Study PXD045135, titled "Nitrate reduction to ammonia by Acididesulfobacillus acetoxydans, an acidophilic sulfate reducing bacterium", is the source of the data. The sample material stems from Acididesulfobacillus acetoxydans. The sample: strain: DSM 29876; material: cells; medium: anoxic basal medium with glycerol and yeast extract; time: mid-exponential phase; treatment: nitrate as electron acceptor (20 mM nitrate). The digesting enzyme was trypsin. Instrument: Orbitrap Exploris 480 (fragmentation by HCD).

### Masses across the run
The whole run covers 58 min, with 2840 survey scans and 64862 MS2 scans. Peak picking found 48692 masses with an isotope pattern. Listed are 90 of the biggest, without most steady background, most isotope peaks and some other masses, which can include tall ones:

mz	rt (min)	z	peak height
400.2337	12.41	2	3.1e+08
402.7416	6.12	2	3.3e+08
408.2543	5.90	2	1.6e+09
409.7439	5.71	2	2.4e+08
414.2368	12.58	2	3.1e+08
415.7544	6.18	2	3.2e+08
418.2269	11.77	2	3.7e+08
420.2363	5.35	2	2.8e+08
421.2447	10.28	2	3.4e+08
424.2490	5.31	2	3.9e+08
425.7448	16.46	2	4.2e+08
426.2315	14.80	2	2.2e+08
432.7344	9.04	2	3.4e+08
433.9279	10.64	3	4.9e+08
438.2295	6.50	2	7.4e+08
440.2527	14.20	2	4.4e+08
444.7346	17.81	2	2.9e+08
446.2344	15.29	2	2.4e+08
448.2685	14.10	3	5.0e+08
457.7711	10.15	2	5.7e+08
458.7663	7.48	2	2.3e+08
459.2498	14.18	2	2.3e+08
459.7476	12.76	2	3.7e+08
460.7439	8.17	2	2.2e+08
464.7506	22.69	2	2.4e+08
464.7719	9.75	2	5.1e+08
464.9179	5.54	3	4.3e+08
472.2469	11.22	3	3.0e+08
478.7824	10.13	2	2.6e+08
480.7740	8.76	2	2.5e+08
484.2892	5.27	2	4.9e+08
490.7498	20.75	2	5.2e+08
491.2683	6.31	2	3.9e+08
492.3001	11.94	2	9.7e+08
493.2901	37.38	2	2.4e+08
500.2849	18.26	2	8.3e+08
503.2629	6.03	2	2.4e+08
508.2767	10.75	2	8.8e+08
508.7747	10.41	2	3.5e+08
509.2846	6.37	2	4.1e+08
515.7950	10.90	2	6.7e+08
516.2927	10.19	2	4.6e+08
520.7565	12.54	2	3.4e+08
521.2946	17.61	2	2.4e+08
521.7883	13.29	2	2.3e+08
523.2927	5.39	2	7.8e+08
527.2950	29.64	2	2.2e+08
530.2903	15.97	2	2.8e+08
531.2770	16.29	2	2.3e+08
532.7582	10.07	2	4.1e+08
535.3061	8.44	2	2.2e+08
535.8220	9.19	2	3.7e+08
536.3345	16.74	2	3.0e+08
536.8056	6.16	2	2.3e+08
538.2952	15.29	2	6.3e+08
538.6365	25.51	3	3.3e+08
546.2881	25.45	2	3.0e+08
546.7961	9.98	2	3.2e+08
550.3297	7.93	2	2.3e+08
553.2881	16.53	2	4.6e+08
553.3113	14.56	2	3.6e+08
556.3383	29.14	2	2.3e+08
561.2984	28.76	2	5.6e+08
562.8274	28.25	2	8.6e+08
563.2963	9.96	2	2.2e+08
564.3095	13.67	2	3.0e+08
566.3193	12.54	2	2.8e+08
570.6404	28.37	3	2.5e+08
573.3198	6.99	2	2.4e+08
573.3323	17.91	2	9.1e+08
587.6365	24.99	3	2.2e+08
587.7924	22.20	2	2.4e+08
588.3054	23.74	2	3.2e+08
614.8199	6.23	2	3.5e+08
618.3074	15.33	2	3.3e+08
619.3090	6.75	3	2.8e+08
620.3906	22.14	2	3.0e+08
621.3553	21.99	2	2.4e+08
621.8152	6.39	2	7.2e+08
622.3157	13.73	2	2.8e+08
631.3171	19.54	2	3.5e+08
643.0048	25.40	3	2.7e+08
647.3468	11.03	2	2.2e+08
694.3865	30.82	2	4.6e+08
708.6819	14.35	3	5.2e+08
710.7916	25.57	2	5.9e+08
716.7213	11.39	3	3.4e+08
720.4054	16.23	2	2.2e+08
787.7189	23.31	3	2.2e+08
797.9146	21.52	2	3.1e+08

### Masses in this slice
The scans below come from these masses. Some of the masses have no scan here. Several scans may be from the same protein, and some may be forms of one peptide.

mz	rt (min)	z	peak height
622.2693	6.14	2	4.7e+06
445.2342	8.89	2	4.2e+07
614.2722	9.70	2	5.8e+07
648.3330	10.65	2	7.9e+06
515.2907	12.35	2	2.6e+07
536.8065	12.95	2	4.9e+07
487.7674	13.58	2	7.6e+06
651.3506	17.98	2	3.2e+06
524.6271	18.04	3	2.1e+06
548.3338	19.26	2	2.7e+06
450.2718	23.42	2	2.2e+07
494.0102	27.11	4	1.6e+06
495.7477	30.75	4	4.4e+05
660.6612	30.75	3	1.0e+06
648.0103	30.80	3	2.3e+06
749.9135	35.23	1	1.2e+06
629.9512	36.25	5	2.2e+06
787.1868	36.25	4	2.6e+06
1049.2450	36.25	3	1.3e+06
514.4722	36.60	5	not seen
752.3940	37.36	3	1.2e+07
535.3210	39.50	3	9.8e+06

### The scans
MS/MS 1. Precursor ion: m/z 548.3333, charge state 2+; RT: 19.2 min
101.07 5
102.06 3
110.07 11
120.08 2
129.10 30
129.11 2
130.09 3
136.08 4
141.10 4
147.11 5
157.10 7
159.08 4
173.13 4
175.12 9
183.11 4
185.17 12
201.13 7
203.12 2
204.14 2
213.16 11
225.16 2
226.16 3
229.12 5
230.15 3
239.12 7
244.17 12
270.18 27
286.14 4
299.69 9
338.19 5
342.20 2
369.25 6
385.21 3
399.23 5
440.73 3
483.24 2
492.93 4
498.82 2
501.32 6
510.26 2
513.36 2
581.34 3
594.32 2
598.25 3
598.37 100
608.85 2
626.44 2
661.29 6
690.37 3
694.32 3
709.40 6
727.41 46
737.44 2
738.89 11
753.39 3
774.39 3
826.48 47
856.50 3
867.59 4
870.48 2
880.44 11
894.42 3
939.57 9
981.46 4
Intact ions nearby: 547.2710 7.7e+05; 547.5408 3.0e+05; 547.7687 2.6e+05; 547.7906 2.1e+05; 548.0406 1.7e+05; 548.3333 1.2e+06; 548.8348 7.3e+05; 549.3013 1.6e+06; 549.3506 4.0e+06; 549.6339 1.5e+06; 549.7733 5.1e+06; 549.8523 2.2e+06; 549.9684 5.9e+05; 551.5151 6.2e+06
Best candidate: GVIVEPGAVVR (0.99)
Source protein: Glucose-1-phosphate adenylyltransferase (DEACI_0809, A0A8S0WHL3)
Fragment matches:
- imm. E, 102.06
- a2, 129.10
- imm. R, 129.11
- b2, 157.10
- y1, 175.12
- internal VI-CO, 185.17
- internal VE-CO, 201.13
- internal VI, 213.16
- internal VE, 229.12
- b3, 270.18
- y6++, 299.69
- internal IVE, 342.20
- b4, 369.25
- y5, 501.32
- y6-NH3, 581.34
- y6, 598.37
- y7-H2O, 709.40
- y7, 727.41
- y8, 826.48
- y9, 939.57

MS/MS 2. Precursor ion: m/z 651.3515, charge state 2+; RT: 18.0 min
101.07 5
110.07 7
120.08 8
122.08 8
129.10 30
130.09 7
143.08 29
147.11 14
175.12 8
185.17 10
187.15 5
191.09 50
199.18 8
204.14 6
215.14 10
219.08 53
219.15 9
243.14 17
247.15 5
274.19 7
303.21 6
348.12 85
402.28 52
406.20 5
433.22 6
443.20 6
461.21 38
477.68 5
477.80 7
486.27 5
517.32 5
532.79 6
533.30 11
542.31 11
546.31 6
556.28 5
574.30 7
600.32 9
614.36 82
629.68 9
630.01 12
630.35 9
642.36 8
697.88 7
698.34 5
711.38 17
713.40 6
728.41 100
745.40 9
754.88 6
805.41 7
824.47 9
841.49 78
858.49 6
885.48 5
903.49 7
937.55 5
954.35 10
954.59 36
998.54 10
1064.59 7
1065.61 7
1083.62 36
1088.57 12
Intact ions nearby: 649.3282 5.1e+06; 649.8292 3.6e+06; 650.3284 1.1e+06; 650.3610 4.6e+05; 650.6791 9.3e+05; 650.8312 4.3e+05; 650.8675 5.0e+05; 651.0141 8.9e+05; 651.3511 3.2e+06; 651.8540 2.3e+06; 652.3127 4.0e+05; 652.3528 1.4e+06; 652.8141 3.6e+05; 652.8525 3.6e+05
Best candidate: SMELLNPDVRK (0.99)
Source protein: Glucose-1-phosphate adenylyltransferase (DEACI_0809, A0A8S0WHL3)
Fragment matches:
- y1-H2O, 129.10
- y1-NH3, 130.09
- y1, 147.11
- a2, 191.09
- internal EL-CO, 215.14
- b2, 219.08
- internal EL, 243.14
- b3, 348.12
- y3, 402.28
- a4, 433.22
- b4-H2O, 443.20
- b4, 461.21
- y8++, 477.80
- y4, 517.32
- y9++, 542.31
- b5-H2O, 556.28
- b5, 574.30
- y5, 614.36
- y6-NH3, 711.38
- y6, 728.41
- y7-NH3, 824.47
- y7, 841.49
- y8-NH3, 937.55
- y9-H2O, 1065.61
- y9, 1083.62

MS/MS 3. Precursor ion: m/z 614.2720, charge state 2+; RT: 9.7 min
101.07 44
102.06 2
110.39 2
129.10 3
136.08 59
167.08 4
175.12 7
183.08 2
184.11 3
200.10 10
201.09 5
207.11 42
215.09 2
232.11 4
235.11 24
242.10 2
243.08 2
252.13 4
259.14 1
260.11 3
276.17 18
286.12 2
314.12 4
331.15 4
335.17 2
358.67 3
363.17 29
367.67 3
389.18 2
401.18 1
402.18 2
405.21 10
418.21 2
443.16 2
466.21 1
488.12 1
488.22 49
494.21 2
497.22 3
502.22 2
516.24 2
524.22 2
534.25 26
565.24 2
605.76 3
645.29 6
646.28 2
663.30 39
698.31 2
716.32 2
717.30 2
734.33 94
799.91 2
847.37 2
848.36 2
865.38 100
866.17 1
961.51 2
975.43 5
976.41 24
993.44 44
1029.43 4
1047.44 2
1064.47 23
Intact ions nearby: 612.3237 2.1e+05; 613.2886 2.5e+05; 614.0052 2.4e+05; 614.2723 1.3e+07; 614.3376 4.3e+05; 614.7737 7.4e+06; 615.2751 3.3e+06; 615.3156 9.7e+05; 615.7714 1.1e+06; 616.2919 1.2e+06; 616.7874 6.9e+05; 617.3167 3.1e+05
Best candidate: YAQMAEEETR (0.99)
Source protein: Ketoisovalerate oxidoreductase subunit VorB (DEACI_2534, A0A8S0W3Y4)
Fragment matches:
- imm. Q, 101.07
- imm. E, 102.06
- imm. Y, 136.08
- y1, 175.12
- internal AE-H2O, 183.08
- internal AQ, 200.10
- internal AE, 201.09
- a2, 207.11
- internal QM-CO, 232.11
- b2, 235.11
- y2-NH3, 259.14
- internal QM, 260.11
- y2, 276.17
- internal AQM, 331.15
- a3, 335.17
- y6-H2O++, 358.67
- b3, 363.17
- y6++, 367.67
- internal AQMA, 402.18
- y3, 405.21
- a4, 466.21
- y8-H2O++, 488.22
- b4, 494.21
- y8++, 497.22
- y4-H2O, 516.24
- y9-NH3++, 524.22
- y4, 534.25
- b5, 565.24
- p-NH3++, 605.76
- y5-H2O, 645.29
- y5-NH3, 646.28
- y5, 663.30
- y6-H2O, 716.32
- y6-NH3, 717.30
- y6, 734.33
- y7-H2O, 847.37
- y7-NH3, 848.36
- y7, 865.38
- y8-H2O, 975.43
- y8-NH3, 976.41
- y8, 993.44
- y9-NH3, 1047.44
- y9, 1064.47

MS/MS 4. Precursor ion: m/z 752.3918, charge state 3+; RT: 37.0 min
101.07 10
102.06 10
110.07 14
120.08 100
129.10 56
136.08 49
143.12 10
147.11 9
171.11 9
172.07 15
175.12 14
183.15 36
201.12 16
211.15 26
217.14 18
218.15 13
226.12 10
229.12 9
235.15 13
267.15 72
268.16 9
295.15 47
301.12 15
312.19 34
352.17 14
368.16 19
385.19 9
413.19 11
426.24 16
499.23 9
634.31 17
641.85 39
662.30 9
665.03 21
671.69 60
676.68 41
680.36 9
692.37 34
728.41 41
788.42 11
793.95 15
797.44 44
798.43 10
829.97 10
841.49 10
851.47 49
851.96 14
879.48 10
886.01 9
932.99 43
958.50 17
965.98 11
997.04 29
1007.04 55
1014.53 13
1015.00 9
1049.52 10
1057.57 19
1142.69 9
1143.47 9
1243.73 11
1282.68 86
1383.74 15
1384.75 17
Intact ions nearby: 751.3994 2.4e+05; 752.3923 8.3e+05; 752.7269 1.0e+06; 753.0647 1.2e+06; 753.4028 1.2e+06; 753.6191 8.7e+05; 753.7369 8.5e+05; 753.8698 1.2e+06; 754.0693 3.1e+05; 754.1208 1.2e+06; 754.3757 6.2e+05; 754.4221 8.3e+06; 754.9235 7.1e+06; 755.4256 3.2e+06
Best candidate: FFFGYPITPQSELPHYLAK (0.99)
Source protein: Ketoisovalerate oxidoreductase subunit VorB (DEACI_2534, A0A8S0W3Y4)
Fragment matches:
- imm. Q, 101.07
- imm. E, 102.06
- imm. H, 110.07
- imm. F, 120.08
- y1-H2O, 129.10
- imm. Y, 136.08
- y1, 147.11
- internal PI-CO, 183.15
- y2-NH3, 201.12
- internal PI, 211.15
- y2, 218.15
- internal PQ, 226.12
- a2, 267.15
- b2, 295.15
- internal PIT, 312.19
- internal FFG, 352.17
- internal FGY, 368.16
- b4, 499.23
- y11++, 641.85
- b5, 662.30
- y12++, 692.37
- y6, 728.41
- y14++, 797.44
- y7, 841.49
- y9, 1057.57
- y11, 1282.68
- y12, 1383.74
- y12 iso1, 1384.75

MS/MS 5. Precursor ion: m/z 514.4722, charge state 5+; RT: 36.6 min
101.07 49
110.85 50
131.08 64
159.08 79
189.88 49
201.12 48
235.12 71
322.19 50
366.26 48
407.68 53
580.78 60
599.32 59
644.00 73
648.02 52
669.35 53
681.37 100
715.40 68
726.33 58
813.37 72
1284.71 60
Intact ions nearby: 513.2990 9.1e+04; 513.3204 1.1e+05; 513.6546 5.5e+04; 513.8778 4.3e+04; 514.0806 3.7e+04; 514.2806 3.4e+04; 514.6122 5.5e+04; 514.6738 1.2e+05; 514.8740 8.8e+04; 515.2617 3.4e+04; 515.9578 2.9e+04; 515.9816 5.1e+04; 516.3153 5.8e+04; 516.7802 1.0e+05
Best candidate: GTQAAVLVDRFHIPHISTGDMFR (0.60); something unlisted (0.40)
Source protein: Adenylate kinase (adk, A0A8S0WEI5), if the peptide is right
Fragment matches:
- imm. Q, 101.07
- a2, 131.08
- b2, 159.08
- y2, 322.19
- y10++, 580.78
- y6, 726.33
- y7, 813.37

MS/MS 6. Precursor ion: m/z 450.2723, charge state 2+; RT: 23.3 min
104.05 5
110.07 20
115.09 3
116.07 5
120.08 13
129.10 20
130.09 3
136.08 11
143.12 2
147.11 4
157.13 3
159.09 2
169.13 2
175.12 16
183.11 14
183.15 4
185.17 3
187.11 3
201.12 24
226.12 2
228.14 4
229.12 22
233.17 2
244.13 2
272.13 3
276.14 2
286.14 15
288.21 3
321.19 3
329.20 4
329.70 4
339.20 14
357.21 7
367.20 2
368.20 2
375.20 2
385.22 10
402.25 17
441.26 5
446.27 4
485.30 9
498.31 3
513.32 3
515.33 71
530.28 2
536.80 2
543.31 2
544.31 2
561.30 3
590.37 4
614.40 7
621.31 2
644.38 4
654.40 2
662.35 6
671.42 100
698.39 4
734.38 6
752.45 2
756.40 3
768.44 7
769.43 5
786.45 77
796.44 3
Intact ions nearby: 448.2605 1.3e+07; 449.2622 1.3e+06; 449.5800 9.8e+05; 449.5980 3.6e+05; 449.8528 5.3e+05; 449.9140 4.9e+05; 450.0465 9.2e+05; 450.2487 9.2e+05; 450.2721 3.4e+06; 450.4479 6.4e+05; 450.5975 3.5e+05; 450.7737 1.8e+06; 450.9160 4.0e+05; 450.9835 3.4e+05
Best candidate: LDGVLNLR (0.99)
Source protein: Adenylate kinase (adk, A0A8S0WEI5)
Fragment matches:
- y1, 175.12
- a2, 201.12
- internal LN, 228.14
- b2, 229.12
- internal DGV, 272.13
- b3, 286.14
- y2, 288.21
- b4-H2O, 367.20
- y3-NH3, 385.22
- y3, 402.25
- p-H2O++, 441.26
- y4-NH3, 498.31
- y4, 515.33
- y5, 614.40
- y6-NH3, 654.40
- y6, 671.42
- y7-H2O, 768.44
- y7-NH3, 769.43
- y7, 786.45

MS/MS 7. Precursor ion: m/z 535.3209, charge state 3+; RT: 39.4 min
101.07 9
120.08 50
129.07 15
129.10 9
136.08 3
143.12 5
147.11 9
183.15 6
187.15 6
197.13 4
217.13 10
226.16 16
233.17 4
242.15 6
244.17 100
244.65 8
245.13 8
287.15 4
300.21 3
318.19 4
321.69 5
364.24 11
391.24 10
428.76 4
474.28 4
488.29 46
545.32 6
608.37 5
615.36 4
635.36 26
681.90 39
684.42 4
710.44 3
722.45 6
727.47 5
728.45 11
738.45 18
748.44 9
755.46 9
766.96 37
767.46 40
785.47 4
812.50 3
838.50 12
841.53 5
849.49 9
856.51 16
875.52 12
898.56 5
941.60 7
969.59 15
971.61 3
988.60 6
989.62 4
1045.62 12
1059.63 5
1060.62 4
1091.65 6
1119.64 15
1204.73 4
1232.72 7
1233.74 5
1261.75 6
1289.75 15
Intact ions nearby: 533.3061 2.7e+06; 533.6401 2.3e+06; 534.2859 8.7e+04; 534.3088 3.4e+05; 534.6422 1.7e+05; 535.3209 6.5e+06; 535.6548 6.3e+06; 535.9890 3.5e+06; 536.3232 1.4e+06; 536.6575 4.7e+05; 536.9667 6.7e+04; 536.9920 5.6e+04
Best candidate: AGLFRPITLFPFPK (0.99)
Source protein: Ketoisovalerate oxidoreductase subunit VorB (DEACI_2534, A0A8S0W3Y4)
Fragment matches:
- a2, 101.07
- imm. F, 120.08
- b2, 129.07
- y1-H2O, 129.10
- y1, 147.11
- internal FP-CO, 217.13
- y2-H2O, 226.16
- b3, 242.15
- y2, 244.17
- y4++, 244.65
- internal FP, 245.13
- y5++, 318.19
- b6++, 321.69
- y3, 391.24
- b8++, 428.76
- internal GLFR, 474.28
- y4, 488.29
- b5, 545.32
- y10++, 608.37
- y5, 635.36
- y11++, 681.90
- a7, 727.47
- y12++, 738.45
- y6, 748.44
- b7, 755.46
- y13++, 766.96
- y13++ iso1, 767.46
- b8-H2O, 838.50
- y7, 849.49
- b8, 856.51
- a9, 941.60
- b9, 969.59
- y9, 1059.63

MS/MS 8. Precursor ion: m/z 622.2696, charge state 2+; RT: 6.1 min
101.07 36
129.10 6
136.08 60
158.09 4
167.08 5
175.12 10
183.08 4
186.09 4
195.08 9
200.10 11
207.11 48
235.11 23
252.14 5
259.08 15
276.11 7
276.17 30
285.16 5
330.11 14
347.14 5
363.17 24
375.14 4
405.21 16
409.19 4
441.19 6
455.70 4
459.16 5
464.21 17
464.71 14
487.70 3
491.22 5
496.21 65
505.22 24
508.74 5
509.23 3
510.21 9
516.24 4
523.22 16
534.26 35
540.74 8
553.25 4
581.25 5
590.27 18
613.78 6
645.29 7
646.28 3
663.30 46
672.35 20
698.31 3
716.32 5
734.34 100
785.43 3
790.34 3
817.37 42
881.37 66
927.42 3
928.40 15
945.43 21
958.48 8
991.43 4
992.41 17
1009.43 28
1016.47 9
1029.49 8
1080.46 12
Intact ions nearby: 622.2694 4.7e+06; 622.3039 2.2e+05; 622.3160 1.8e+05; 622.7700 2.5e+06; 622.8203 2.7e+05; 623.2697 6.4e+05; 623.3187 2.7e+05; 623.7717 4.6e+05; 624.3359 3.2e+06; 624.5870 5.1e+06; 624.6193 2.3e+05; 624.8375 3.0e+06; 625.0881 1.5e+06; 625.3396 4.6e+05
Relative to scan 3, this peptide measures about 16.00 Da heavier. Recurring here: that scan's b2, b3, y1, y2, y3, y4, y5 and y6. Moved by the same mass, divided by the ion's charge: that scan's b4 to 510.21, y7 to 881.37, y8 to 1009.43, y8++ to 505.22, y9 to 1080.46.
Best candidate: YAQM(+15.99)AEEETR (0.99)
Source protein: Ketoisovalerate oxidoreductase subunit VorB (DEACI_2534, A0A8S0W3Y4)
Fragment matches:
- imm. Q, 101.07
- imm. Y, 136.08
- y1-NH3, 158.09
- y1, 175.12
- internal AQ, 200.10
- a2, 207.11
- b2, 235.11
- y2, 276.17
- internal AQM(+15.99), 347.14
- b3, 363.17
- y3, 405.21
- y7-CH4SO++, 409.19
- y7++, 441.19
- y8-H2O++, 496.21
- y8++, 505.22
- y9-CH4SO++, 508.74
- b4, 510.21
- y4-H2O, 516.24
- y4, 534.26
- y9++, 540.74
- p-CH4SO++, 590.27
- y5-H2O, 645.29
- b6-CH4SO, 646.28
- y5, 663.30
- y6-H2O, 716.32
- y6, 734.34
- y7-CH4SO, 817.37
- y7, 881.37
- y8-CH4SO, 945.43
- y8-NH3, 992.41
- y8, 1009.43
- y9-CH4SO, 1016.47
- y9, 1080.46

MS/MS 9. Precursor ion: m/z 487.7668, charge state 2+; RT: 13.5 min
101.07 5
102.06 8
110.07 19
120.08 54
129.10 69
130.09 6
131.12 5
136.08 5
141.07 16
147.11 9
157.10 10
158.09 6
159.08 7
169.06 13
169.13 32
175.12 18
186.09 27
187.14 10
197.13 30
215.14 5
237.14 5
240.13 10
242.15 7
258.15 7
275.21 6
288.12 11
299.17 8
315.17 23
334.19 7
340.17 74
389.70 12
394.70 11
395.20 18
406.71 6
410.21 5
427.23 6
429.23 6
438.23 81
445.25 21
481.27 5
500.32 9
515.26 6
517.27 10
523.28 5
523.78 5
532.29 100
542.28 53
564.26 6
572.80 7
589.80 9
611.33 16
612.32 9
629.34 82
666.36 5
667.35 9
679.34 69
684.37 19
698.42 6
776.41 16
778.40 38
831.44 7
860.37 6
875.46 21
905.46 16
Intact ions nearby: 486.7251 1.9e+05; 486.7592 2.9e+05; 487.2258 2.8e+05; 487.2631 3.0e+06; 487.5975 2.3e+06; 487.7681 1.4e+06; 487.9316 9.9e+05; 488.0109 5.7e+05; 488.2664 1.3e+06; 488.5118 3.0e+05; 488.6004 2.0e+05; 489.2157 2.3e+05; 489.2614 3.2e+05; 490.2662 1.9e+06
Best candidate: VPVHFYGR (0.99)
Source protein: Ketoisovalerate oxidoreductase subunit VorB (DEACI_2534, A0A8S0W3Y4)
Fragment matches:
- imm. H, 110.07
- imm. F, 120.08
- imm. Y, 136.08
- y1-NH3, 158.09
- a2, 169.13
- y1, 175.12
- b2, 197.13
- internal VH, 237.14
- internal PVH, 334.19
- y5++, 340.17
- y6++, 389.70
- y3, 395.20
- y7++, 438.23
- y4, 542.28
- y5, 679.34
- y6, 778.40
- y7, 875.46
Further peaks fit a co-eluting peptide: ANLQKEFPSGNVR, 3+, precursor 487.26. Ions: b2 186.09, b3 299.17, b4 427.23, y4 445.25, y5 532.29, y6 629.34, b6 684.37, y7 776.41, b7 831.44, y8 905.46

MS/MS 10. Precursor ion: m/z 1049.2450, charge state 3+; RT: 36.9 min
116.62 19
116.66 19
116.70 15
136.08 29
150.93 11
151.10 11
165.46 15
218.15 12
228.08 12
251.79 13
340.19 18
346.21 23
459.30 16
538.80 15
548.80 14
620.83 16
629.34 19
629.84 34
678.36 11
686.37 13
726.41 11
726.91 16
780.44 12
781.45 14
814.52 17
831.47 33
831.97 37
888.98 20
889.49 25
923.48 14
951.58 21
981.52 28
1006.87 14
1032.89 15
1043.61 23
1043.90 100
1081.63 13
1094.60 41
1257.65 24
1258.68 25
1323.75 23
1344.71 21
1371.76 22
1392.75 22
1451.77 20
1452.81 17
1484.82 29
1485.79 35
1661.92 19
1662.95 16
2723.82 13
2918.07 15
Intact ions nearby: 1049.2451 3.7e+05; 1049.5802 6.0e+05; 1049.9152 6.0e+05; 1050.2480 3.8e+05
Best candidate: GREPNIINSLYLNPLELEEHNLKLQAK (0.90)
Source protein: Ketoisovalerate oxidoreductase subunit VorB (DEACI_2534, A0A8S0W3Y4)
Fragment matches:
- imm. Y, 136.08
- y2, 218.15
- internal PLE, 340.19
- y3, 346.21
- y4, 459.30
- b10-H2O++, 538.80
- b11-NH3++, 620.83
- b11++, 629.34
- b7, 780.44
- y7, 814.52
- y14++, 831.47
- y14++ iso1, 831.97
- y8, 951.58
- b9, 981.52
- b10, 1094.60
- b11, 1257.65
- y12, 1451.77
- y14, 1661.92

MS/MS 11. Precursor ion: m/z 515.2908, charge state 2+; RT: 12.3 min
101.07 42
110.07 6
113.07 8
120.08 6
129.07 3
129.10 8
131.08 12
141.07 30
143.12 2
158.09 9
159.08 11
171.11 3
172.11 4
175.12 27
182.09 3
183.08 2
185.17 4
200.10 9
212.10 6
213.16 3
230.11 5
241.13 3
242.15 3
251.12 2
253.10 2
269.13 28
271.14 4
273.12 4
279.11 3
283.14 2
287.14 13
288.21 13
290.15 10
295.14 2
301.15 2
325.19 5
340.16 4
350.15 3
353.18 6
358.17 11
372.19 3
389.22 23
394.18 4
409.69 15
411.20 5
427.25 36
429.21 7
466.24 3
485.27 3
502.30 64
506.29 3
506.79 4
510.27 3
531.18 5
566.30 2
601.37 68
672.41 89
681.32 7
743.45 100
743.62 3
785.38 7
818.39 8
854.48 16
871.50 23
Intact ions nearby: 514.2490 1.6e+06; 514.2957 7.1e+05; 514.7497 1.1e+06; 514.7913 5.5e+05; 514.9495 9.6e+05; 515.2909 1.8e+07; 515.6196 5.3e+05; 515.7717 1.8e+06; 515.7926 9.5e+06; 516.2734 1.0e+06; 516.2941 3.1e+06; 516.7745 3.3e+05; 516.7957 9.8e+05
Best candidate: GTQAAVLVDR (0.99)
Source protein: Adenylate kinase (adk, A0A8S0WEI5)
Fragment matches:
- imm. Q, 101.07
- a2, 131.08
- b2-H2O, 141.07
- internal AV-CO, 143.12
- y1-NH3, 158.09
- b2, 159.08
- internal AV, 171.11
- internal QA-CO, 172.11
- y1, 175.12
- internal VL-CO, 185.17
- internal QA, 200.10
- internal TQ-H2O, 212.10
- internal VL, 213.16
- internal TQ, 230.11
- internal AAV, 242.15
- b3-H2O, 269.13
- internal QAA, 271.14
- y2-NH3, 273.12
- internal TQA-H2O, 283.14
- b3, 287.14
- y2, 290.15
- internal TQA, 301.15
- b4-H2O, 340.16
- b4, 358.17
- y3-NH3, 372.19
- y3, 389.22
- b5-H2O, 411.20
- y8-H2O++, 427.25
- b5, 429.21
- y4-NH3, 485.27
- y4, 502.30
- p-H2O++, 506.29
- p-H2O++ iso1, 506.79
- b6-H2O, 510.27
- y5, 601.37
- y6, 672.41
- y7, 743.45
- y8-NH3, 854.48
- y8, 871.50

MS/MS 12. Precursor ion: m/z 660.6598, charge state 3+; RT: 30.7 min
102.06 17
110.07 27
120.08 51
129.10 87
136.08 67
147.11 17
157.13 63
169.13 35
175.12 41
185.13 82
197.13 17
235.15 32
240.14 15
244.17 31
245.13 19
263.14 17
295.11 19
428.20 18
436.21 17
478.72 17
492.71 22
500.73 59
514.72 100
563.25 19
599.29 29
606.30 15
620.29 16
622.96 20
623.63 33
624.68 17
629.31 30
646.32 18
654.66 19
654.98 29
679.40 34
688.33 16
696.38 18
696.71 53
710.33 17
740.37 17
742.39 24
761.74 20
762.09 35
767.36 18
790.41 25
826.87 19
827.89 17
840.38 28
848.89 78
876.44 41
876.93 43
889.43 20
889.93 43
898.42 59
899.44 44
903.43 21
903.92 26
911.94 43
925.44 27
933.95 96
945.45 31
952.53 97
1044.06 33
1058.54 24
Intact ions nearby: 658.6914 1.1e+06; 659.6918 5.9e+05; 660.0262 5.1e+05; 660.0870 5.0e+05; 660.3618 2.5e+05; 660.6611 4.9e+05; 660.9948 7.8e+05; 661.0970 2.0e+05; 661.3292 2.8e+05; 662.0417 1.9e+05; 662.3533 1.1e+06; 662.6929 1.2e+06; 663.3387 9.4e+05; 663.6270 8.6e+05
Best candidate: LAVYNAQTEPLIQYYR and a calcium ion in place of two protons (+37.947 Da), position not fixed by the fragments (0.90)
Source protein: Adenylate kinase (adk, A0A8S0WEI5)
Fragment matches:
- imm. Y, 136.08
- a2, 157.13
- y1, 175.12
- b2, 185.13
- y14+++, 599.29
- y15+++, 622.96
- y4, 629.31
- p-H2O+++, 654.66
- p-NH3+++, 654.98
- y11++, 710.33
- y5, 742.39
- y12++, 767.36
- y13-NH3++, 840.38
- y13++, 848.89
- y14-H2O++, 889.43
- y14++, 898.42
- y15-NH3++, 925.44
- y15++, 933.95
- y7, 952.53

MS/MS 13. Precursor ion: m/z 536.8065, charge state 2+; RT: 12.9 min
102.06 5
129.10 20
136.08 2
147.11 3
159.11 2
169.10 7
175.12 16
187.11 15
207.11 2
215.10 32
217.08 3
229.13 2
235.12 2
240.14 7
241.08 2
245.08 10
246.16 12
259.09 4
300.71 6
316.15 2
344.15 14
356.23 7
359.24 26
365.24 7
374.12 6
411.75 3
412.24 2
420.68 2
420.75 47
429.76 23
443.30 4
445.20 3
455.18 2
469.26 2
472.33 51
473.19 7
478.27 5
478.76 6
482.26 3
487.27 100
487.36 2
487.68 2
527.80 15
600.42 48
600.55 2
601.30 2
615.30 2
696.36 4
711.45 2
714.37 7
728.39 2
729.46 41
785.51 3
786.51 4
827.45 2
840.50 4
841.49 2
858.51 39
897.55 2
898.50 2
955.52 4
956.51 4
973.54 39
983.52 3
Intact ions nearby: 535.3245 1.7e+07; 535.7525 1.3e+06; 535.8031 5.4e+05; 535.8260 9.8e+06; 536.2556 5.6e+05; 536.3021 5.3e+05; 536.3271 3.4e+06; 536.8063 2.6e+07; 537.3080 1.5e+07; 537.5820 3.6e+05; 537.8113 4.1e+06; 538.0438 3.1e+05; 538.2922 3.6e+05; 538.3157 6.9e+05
Best candidate: VDEEKLLAR (0.99)
Source protein: Adenylate kinase (adk, A0A8S0WEI5)
Fragment matches:
- imm. E, 102.06
- y1, 175.12
- a2, 187.11
- b2, 215.10
- internal DE-CO, 217.08
- y2-NH3, 229.13
- internal EE-H2O, 241.08
- internal DE, 245.08
- y2, 246.16
- internal EE, 259.09
- y5++, 300.71
- a3, 316.15
- b3, 344.15
- y6-H2O++, 356.23
- y3, 359.24
- y6++, 365.24
- internal DEE, 374.12
- y7-H2O++, 420.75
- y7++, 429.76
- a4, 445.20
- b4-H2O, 455.18
- y4, 472.33
- b4, 473.19
- y8-H2O++, 478.27
- y8-NH3++, 478.76
- y8++, 487.27
- p-H2O++, 527.80
- y5, 600.42
- b6-H2O, 696.36
- y6-H2O, 711.45
- b6, 714.37
- y6, 729.46
- b7, 827.45
- y7-H2O, 840.50
- y7-NH3, 841.49
- y7, 858.51
- b8, 898.50
- y8-H2O, 955.52
- y8-NH3, 956.51
- y8, 973.54

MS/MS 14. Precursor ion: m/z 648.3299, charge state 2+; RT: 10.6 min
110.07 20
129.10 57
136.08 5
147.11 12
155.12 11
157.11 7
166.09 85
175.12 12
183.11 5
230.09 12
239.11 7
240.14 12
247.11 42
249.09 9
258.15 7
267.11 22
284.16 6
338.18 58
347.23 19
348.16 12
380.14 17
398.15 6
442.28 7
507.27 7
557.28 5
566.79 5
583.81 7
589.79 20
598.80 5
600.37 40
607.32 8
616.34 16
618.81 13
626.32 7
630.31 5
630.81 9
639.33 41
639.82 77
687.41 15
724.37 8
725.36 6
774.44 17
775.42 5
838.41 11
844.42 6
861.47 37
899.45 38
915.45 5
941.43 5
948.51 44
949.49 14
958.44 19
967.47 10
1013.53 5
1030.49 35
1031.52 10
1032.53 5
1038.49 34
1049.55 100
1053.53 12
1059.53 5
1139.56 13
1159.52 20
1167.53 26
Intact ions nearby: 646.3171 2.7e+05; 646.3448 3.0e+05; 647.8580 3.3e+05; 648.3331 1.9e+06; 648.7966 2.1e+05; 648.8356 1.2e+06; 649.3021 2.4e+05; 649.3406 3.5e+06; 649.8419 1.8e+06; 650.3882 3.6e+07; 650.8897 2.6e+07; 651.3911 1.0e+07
Best candidate: VM(+15.99)TSSSSPGVSLK (0.99)
Source protein: Ketoisovalerate oxidoreductase subunit VorB (DEACI_2534, A0A8S0W3Y4)
Fragment matches:
- y1-H2O, 129.10
- y1, 147.11
- b2-CH4SO, 183.11
- b2, 247.11
- b3-CH4SO, 284.16
- y3, 347.23
- b3, 348.16
- y12-CH4SO++, 566.79
- y12-H2O++, 589.79
- y12++, 598.80
- y6, 600.37
- p-CH4SO++, 616.34
- p-H2O++, 639.33
- p-NH3++, 639.82
- y7, 687.41
- y8, 774.44
- y9, 861.47
- y10, 948.51
- y11-NH3, 1032.53
- y11, 1049.55

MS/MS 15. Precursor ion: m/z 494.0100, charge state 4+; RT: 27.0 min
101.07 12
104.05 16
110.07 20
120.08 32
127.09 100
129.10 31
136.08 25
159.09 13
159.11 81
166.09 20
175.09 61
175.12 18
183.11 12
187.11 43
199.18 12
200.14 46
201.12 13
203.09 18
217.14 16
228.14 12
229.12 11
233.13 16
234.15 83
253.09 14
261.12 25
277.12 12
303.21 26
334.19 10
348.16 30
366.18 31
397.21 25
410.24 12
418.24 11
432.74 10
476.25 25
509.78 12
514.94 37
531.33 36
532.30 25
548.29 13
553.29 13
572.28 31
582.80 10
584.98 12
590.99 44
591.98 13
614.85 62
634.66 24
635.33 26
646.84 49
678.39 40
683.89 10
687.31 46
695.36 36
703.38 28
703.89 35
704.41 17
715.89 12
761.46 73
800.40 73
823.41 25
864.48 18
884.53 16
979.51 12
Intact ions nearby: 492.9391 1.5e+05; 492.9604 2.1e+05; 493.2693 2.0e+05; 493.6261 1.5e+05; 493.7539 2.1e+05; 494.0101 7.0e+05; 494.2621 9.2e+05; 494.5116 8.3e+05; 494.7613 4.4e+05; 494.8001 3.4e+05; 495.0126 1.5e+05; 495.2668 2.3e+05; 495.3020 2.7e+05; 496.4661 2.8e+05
Best candidate: AMLDHLGAGKDWFLDRK (0.99)
Source protein: Glucose-1-phosphate adenylyltransferase (DEACI_0809, A0A8S0WHL3)
Fragment matches:
- imm. M, 104.05
- imm. H, 110.07
- imm. F, 120.08
- y1-H2O, 129.10
- imm. W, 159.09
- a2, 175.09
- b2, 203.09
- y2, 303.21
- internal LDH, 366.18
- y3, 418.24
- y6++, 432.74
- y13+++, 514.94
- y4, 531.33
- y14+++, 553.29
- y9++, 582.80
- y15+++, 590.99
- y16+++, 634.66
- y11++, 646.84
- y5, 678.39
- y12++, 703.38
- y6, 864.48
- y7, 979.51

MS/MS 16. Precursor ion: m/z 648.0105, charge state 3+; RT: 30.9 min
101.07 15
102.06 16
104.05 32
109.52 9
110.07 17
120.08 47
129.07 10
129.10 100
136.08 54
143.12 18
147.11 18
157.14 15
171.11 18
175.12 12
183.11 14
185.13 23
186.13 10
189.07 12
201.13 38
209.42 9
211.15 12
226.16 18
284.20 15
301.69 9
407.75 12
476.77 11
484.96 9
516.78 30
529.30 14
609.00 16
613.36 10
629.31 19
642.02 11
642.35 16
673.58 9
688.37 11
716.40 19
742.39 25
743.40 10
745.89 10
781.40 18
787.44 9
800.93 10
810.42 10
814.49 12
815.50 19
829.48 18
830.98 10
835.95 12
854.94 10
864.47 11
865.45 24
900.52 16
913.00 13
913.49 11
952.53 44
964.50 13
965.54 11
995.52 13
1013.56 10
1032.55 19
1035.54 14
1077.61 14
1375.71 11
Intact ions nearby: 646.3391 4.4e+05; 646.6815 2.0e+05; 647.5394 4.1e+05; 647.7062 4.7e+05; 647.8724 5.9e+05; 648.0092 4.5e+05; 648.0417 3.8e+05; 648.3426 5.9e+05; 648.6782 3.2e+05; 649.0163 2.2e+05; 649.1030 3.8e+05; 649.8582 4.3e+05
Against scan 12, the neutral mass is about 37.95 Da lighter. Shared peaks include scan 12's b2, y1, y4, y5 and y7.
Best candidate: LAVYNAQTEPLIQYYR (0.90)
Source protein: Adenylate kinase (adk, A0A8S0WEI5)
Fragment matches:
- imm. Q, 101.07
- imm. E, 102.06
- imm. Y, 136.08
- a2, 157.14
- y1, 175.12
- b2, 185.13
- b3, 284.20
- y7++, 476.77
- y4, 629.31
- y5, 742.39
- y7, 952.53

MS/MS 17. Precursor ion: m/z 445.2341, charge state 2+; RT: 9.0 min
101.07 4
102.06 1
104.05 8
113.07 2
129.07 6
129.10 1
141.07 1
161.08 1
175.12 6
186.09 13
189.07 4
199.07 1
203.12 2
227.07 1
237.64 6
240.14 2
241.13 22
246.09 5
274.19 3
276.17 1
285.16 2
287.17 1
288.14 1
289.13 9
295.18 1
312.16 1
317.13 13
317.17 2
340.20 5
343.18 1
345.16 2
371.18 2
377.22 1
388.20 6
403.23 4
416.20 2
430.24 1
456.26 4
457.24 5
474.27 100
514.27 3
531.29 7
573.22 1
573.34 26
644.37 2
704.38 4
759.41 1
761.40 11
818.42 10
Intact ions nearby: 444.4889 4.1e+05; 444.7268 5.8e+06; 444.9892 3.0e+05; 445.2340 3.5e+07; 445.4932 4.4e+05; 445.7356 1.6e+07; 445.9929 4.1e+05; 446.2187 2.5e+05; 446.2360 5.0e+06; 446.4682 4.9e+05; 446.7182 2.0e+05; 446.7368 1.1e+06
Best candidate: AGGMVPTTR (0.99)
Source protein: Ketoisovalerate oxidoreductase subunit VorB (DEACI_2534, A0A8S0W3Y4)
Fragment matches:
- a2, 101.07
- imm. M, 104.05
- b2, 129.07
- internal GM-CO, 161.08
- y1, 175.12
- b3, 186.09
- internal GM, 189.07
- y4++, 237.64
- internal GGM, 246.09
- y2, 276.17
- y5++, 287.17
- internal GMV, 288.14
- a4, 289.13
- b4, 317.13
- internal GGMV, 345.16
- y3, 377.22
- a5, 388.20
- b5, 416.20
- y4-H2O, 456.26
- y4-NH3, 457.24
- y4, 474.27
- y5, 573.34
- y6, 704.38
- y7, 761.40
- y8, 818.42
Further peaks fit a co-eluting peptide: EDIQEVR, 2+, precursor 444.73. Ions: y2 274.19, y3 403.23, y4 531.29, y5 644.37, y6 759.41

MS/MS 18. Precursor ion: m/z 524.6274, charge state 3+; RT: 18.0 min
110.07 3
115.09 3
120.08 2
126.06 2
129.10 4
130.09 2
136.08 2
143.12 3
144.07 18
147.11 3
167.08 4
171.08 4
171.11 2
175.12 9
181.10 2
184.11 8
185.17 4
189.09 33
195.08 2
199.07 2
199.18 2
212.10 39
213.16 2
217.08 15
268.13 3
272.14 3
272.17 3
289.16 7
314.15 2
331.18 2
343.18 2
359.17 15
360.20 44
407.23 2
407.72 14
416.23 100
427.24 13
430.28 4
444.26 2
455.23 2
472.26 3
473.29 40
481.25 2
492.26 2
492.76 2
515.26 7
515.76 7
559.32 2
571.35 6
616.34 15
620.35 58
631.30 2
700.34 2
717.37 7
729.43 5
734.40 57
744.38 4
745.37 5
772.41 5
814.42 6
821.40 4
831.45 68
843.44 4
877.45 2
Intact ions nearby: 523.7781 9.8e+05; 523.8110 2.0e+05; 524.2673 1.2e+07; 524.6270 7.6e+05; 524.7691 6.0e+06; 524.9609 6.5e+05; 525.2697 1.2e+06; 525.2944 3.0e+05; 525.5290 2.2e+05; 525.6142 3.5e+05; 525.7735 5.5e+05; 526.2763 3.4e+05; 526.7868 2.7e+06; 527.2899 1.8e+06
Best candidate: VLMKGNEALGEAAIR (0.90)
Source protein: Ketoisovalerate oxidoreductase subunit VorB (DEACI_2534, A0A8S0W3Y4)
Fragment matches:
- y1, 175.12
- a2, 185.17
- b2, 213.16
- y4, 430.28
- y5, 559.32
- y6, 616.34
- y7, 729.43
- b7, 772.41
- b8, 843.44
Further peaks fit a co-eluting peptide: DTPNFIANR, 2+, precursor 524.27. Ions: b2 217.08, y2 289.16, y3 360.20, y4 473.29, y5 620.35, y6 734.40, y7 831.45

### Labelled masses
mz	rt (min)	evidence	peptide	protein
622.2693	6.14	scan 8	YAQM(+15.99)AEEETR	Ketoisovalerate oxidoreductase subunit VorB (A0A8S0W3Y4)
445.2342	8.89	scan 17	AGGMVPTTR	Ketoisovalerate oxidoreductase subunit VorB (A0A8S0W3Y4)
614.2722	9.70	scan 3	YAQMAEEETR	Ketoisovalerate oxidoreductase subunit VorB (A0A8S0W3Y4)
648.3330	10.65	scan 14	VM(+15.99)TSSSSPGVSLK	Ketoisovalerate oxidoreductase subunit VorB (A0A8S0W3Y4)
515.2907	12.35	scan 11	GTQAAVLVDR	adk
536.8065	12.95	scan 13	VDEEKLLAR	adk
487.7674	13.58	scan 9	VPVHFYGR	Ketoisovalerate oxidoreductase subunit VorB (A0A8S0W3Y4)
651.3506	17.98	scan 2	SMELLNPDVRK	Glucose-1-phosphate adenylyltransferase (A0A8S0WHL3)
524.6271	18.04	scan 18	VLMKGNEALGEAAIR	Ketoisovalerate oxidoreductase subunit VorB (A0A8S0W3Y4)
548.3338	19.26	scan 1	GVIVEPGAVVR	Glucose-1-phosphate adenylyltransferase (A0A8S0WHL3)
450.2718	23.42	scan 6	LDGVLNLR	adk
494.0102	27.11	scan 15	AMLDHLGAGKDWFLDRK	Glucose-1-phosphate adenylyltransferase (A0A8S0WHL3)
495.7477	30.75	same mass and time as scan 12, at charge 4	LAVYNAQTEPLIQYYR and a calcium ion in place of two protons (+37.947 Da), position not fixed by the fragments	adk
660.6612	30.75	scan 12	LAVYNAQTEPLIQYYR plus a calcium ion in place of two protons (+37.947 Da), site not determined	adk
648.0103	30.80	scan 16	LAVYNAQTEPLIQYYR	adk
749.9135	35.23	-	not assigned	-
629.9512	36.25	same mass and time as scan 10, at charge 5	GREPNIINSLYLNPLELEEHNLKLQAK	Ketoisovalerate oxidoreductase subunit VorB (A0A8S0W3Y4)
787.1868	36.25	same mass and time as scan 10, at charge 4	GREPNIINSLYLNPLELEEHNLKLQAK	Ketoisovalerate oxidoreductase subunit VorB (A0A8S0W3Y4)
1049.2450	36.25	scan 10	GREPNIINSLYLNPLELEEHNLKLQAK	Ketoisovalerate oxidoreductase subunit VorB (A0A8S0W3Y4)
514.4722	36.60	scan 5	GTQAAVLVDRFHIPHISTGDMFR (uncertain)	adk, if the peptide is right
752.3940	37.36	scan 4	FFFGYPITPQSELPHYLAK	Ketoisovalerate oxidoreductase subunit VorB (A0A8S0W3Y4)
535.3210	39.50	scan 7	AGLFRPITLFPFPK	Ketoisovalerate oxidoreductase subunit VorB (A0A8S0W3Y4)

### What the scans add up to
- Scans 1, 2 and 15: 3 peptides of Glucose-1-phosphate adenylyltransferase (DEACI_0809, A0A8S0WHL3). These scans cover residues 63-79, 263-273 and 323-333 of its 382 residues.
- Scans 3, 4, 7, 8, 9, 10, 14, 17 and 18: 8 peptides of Ketoisovalerate oxidoreductase subunit VorB (DEACI_2534, A0A8S0W3Y4). These scans cover residues 4-18, 23-41, 73-85, 202-238, 275-288 and 323-339 of its 356 residues.
- Scans 6, 11, 12, 13 and 16: 4 peptides of Adenylate kinase (adk, A0A8S0WEI5). These scans cover residues 14-23, 107-123 and 172-187 of its 216 residues. Scan 5 may belong here too.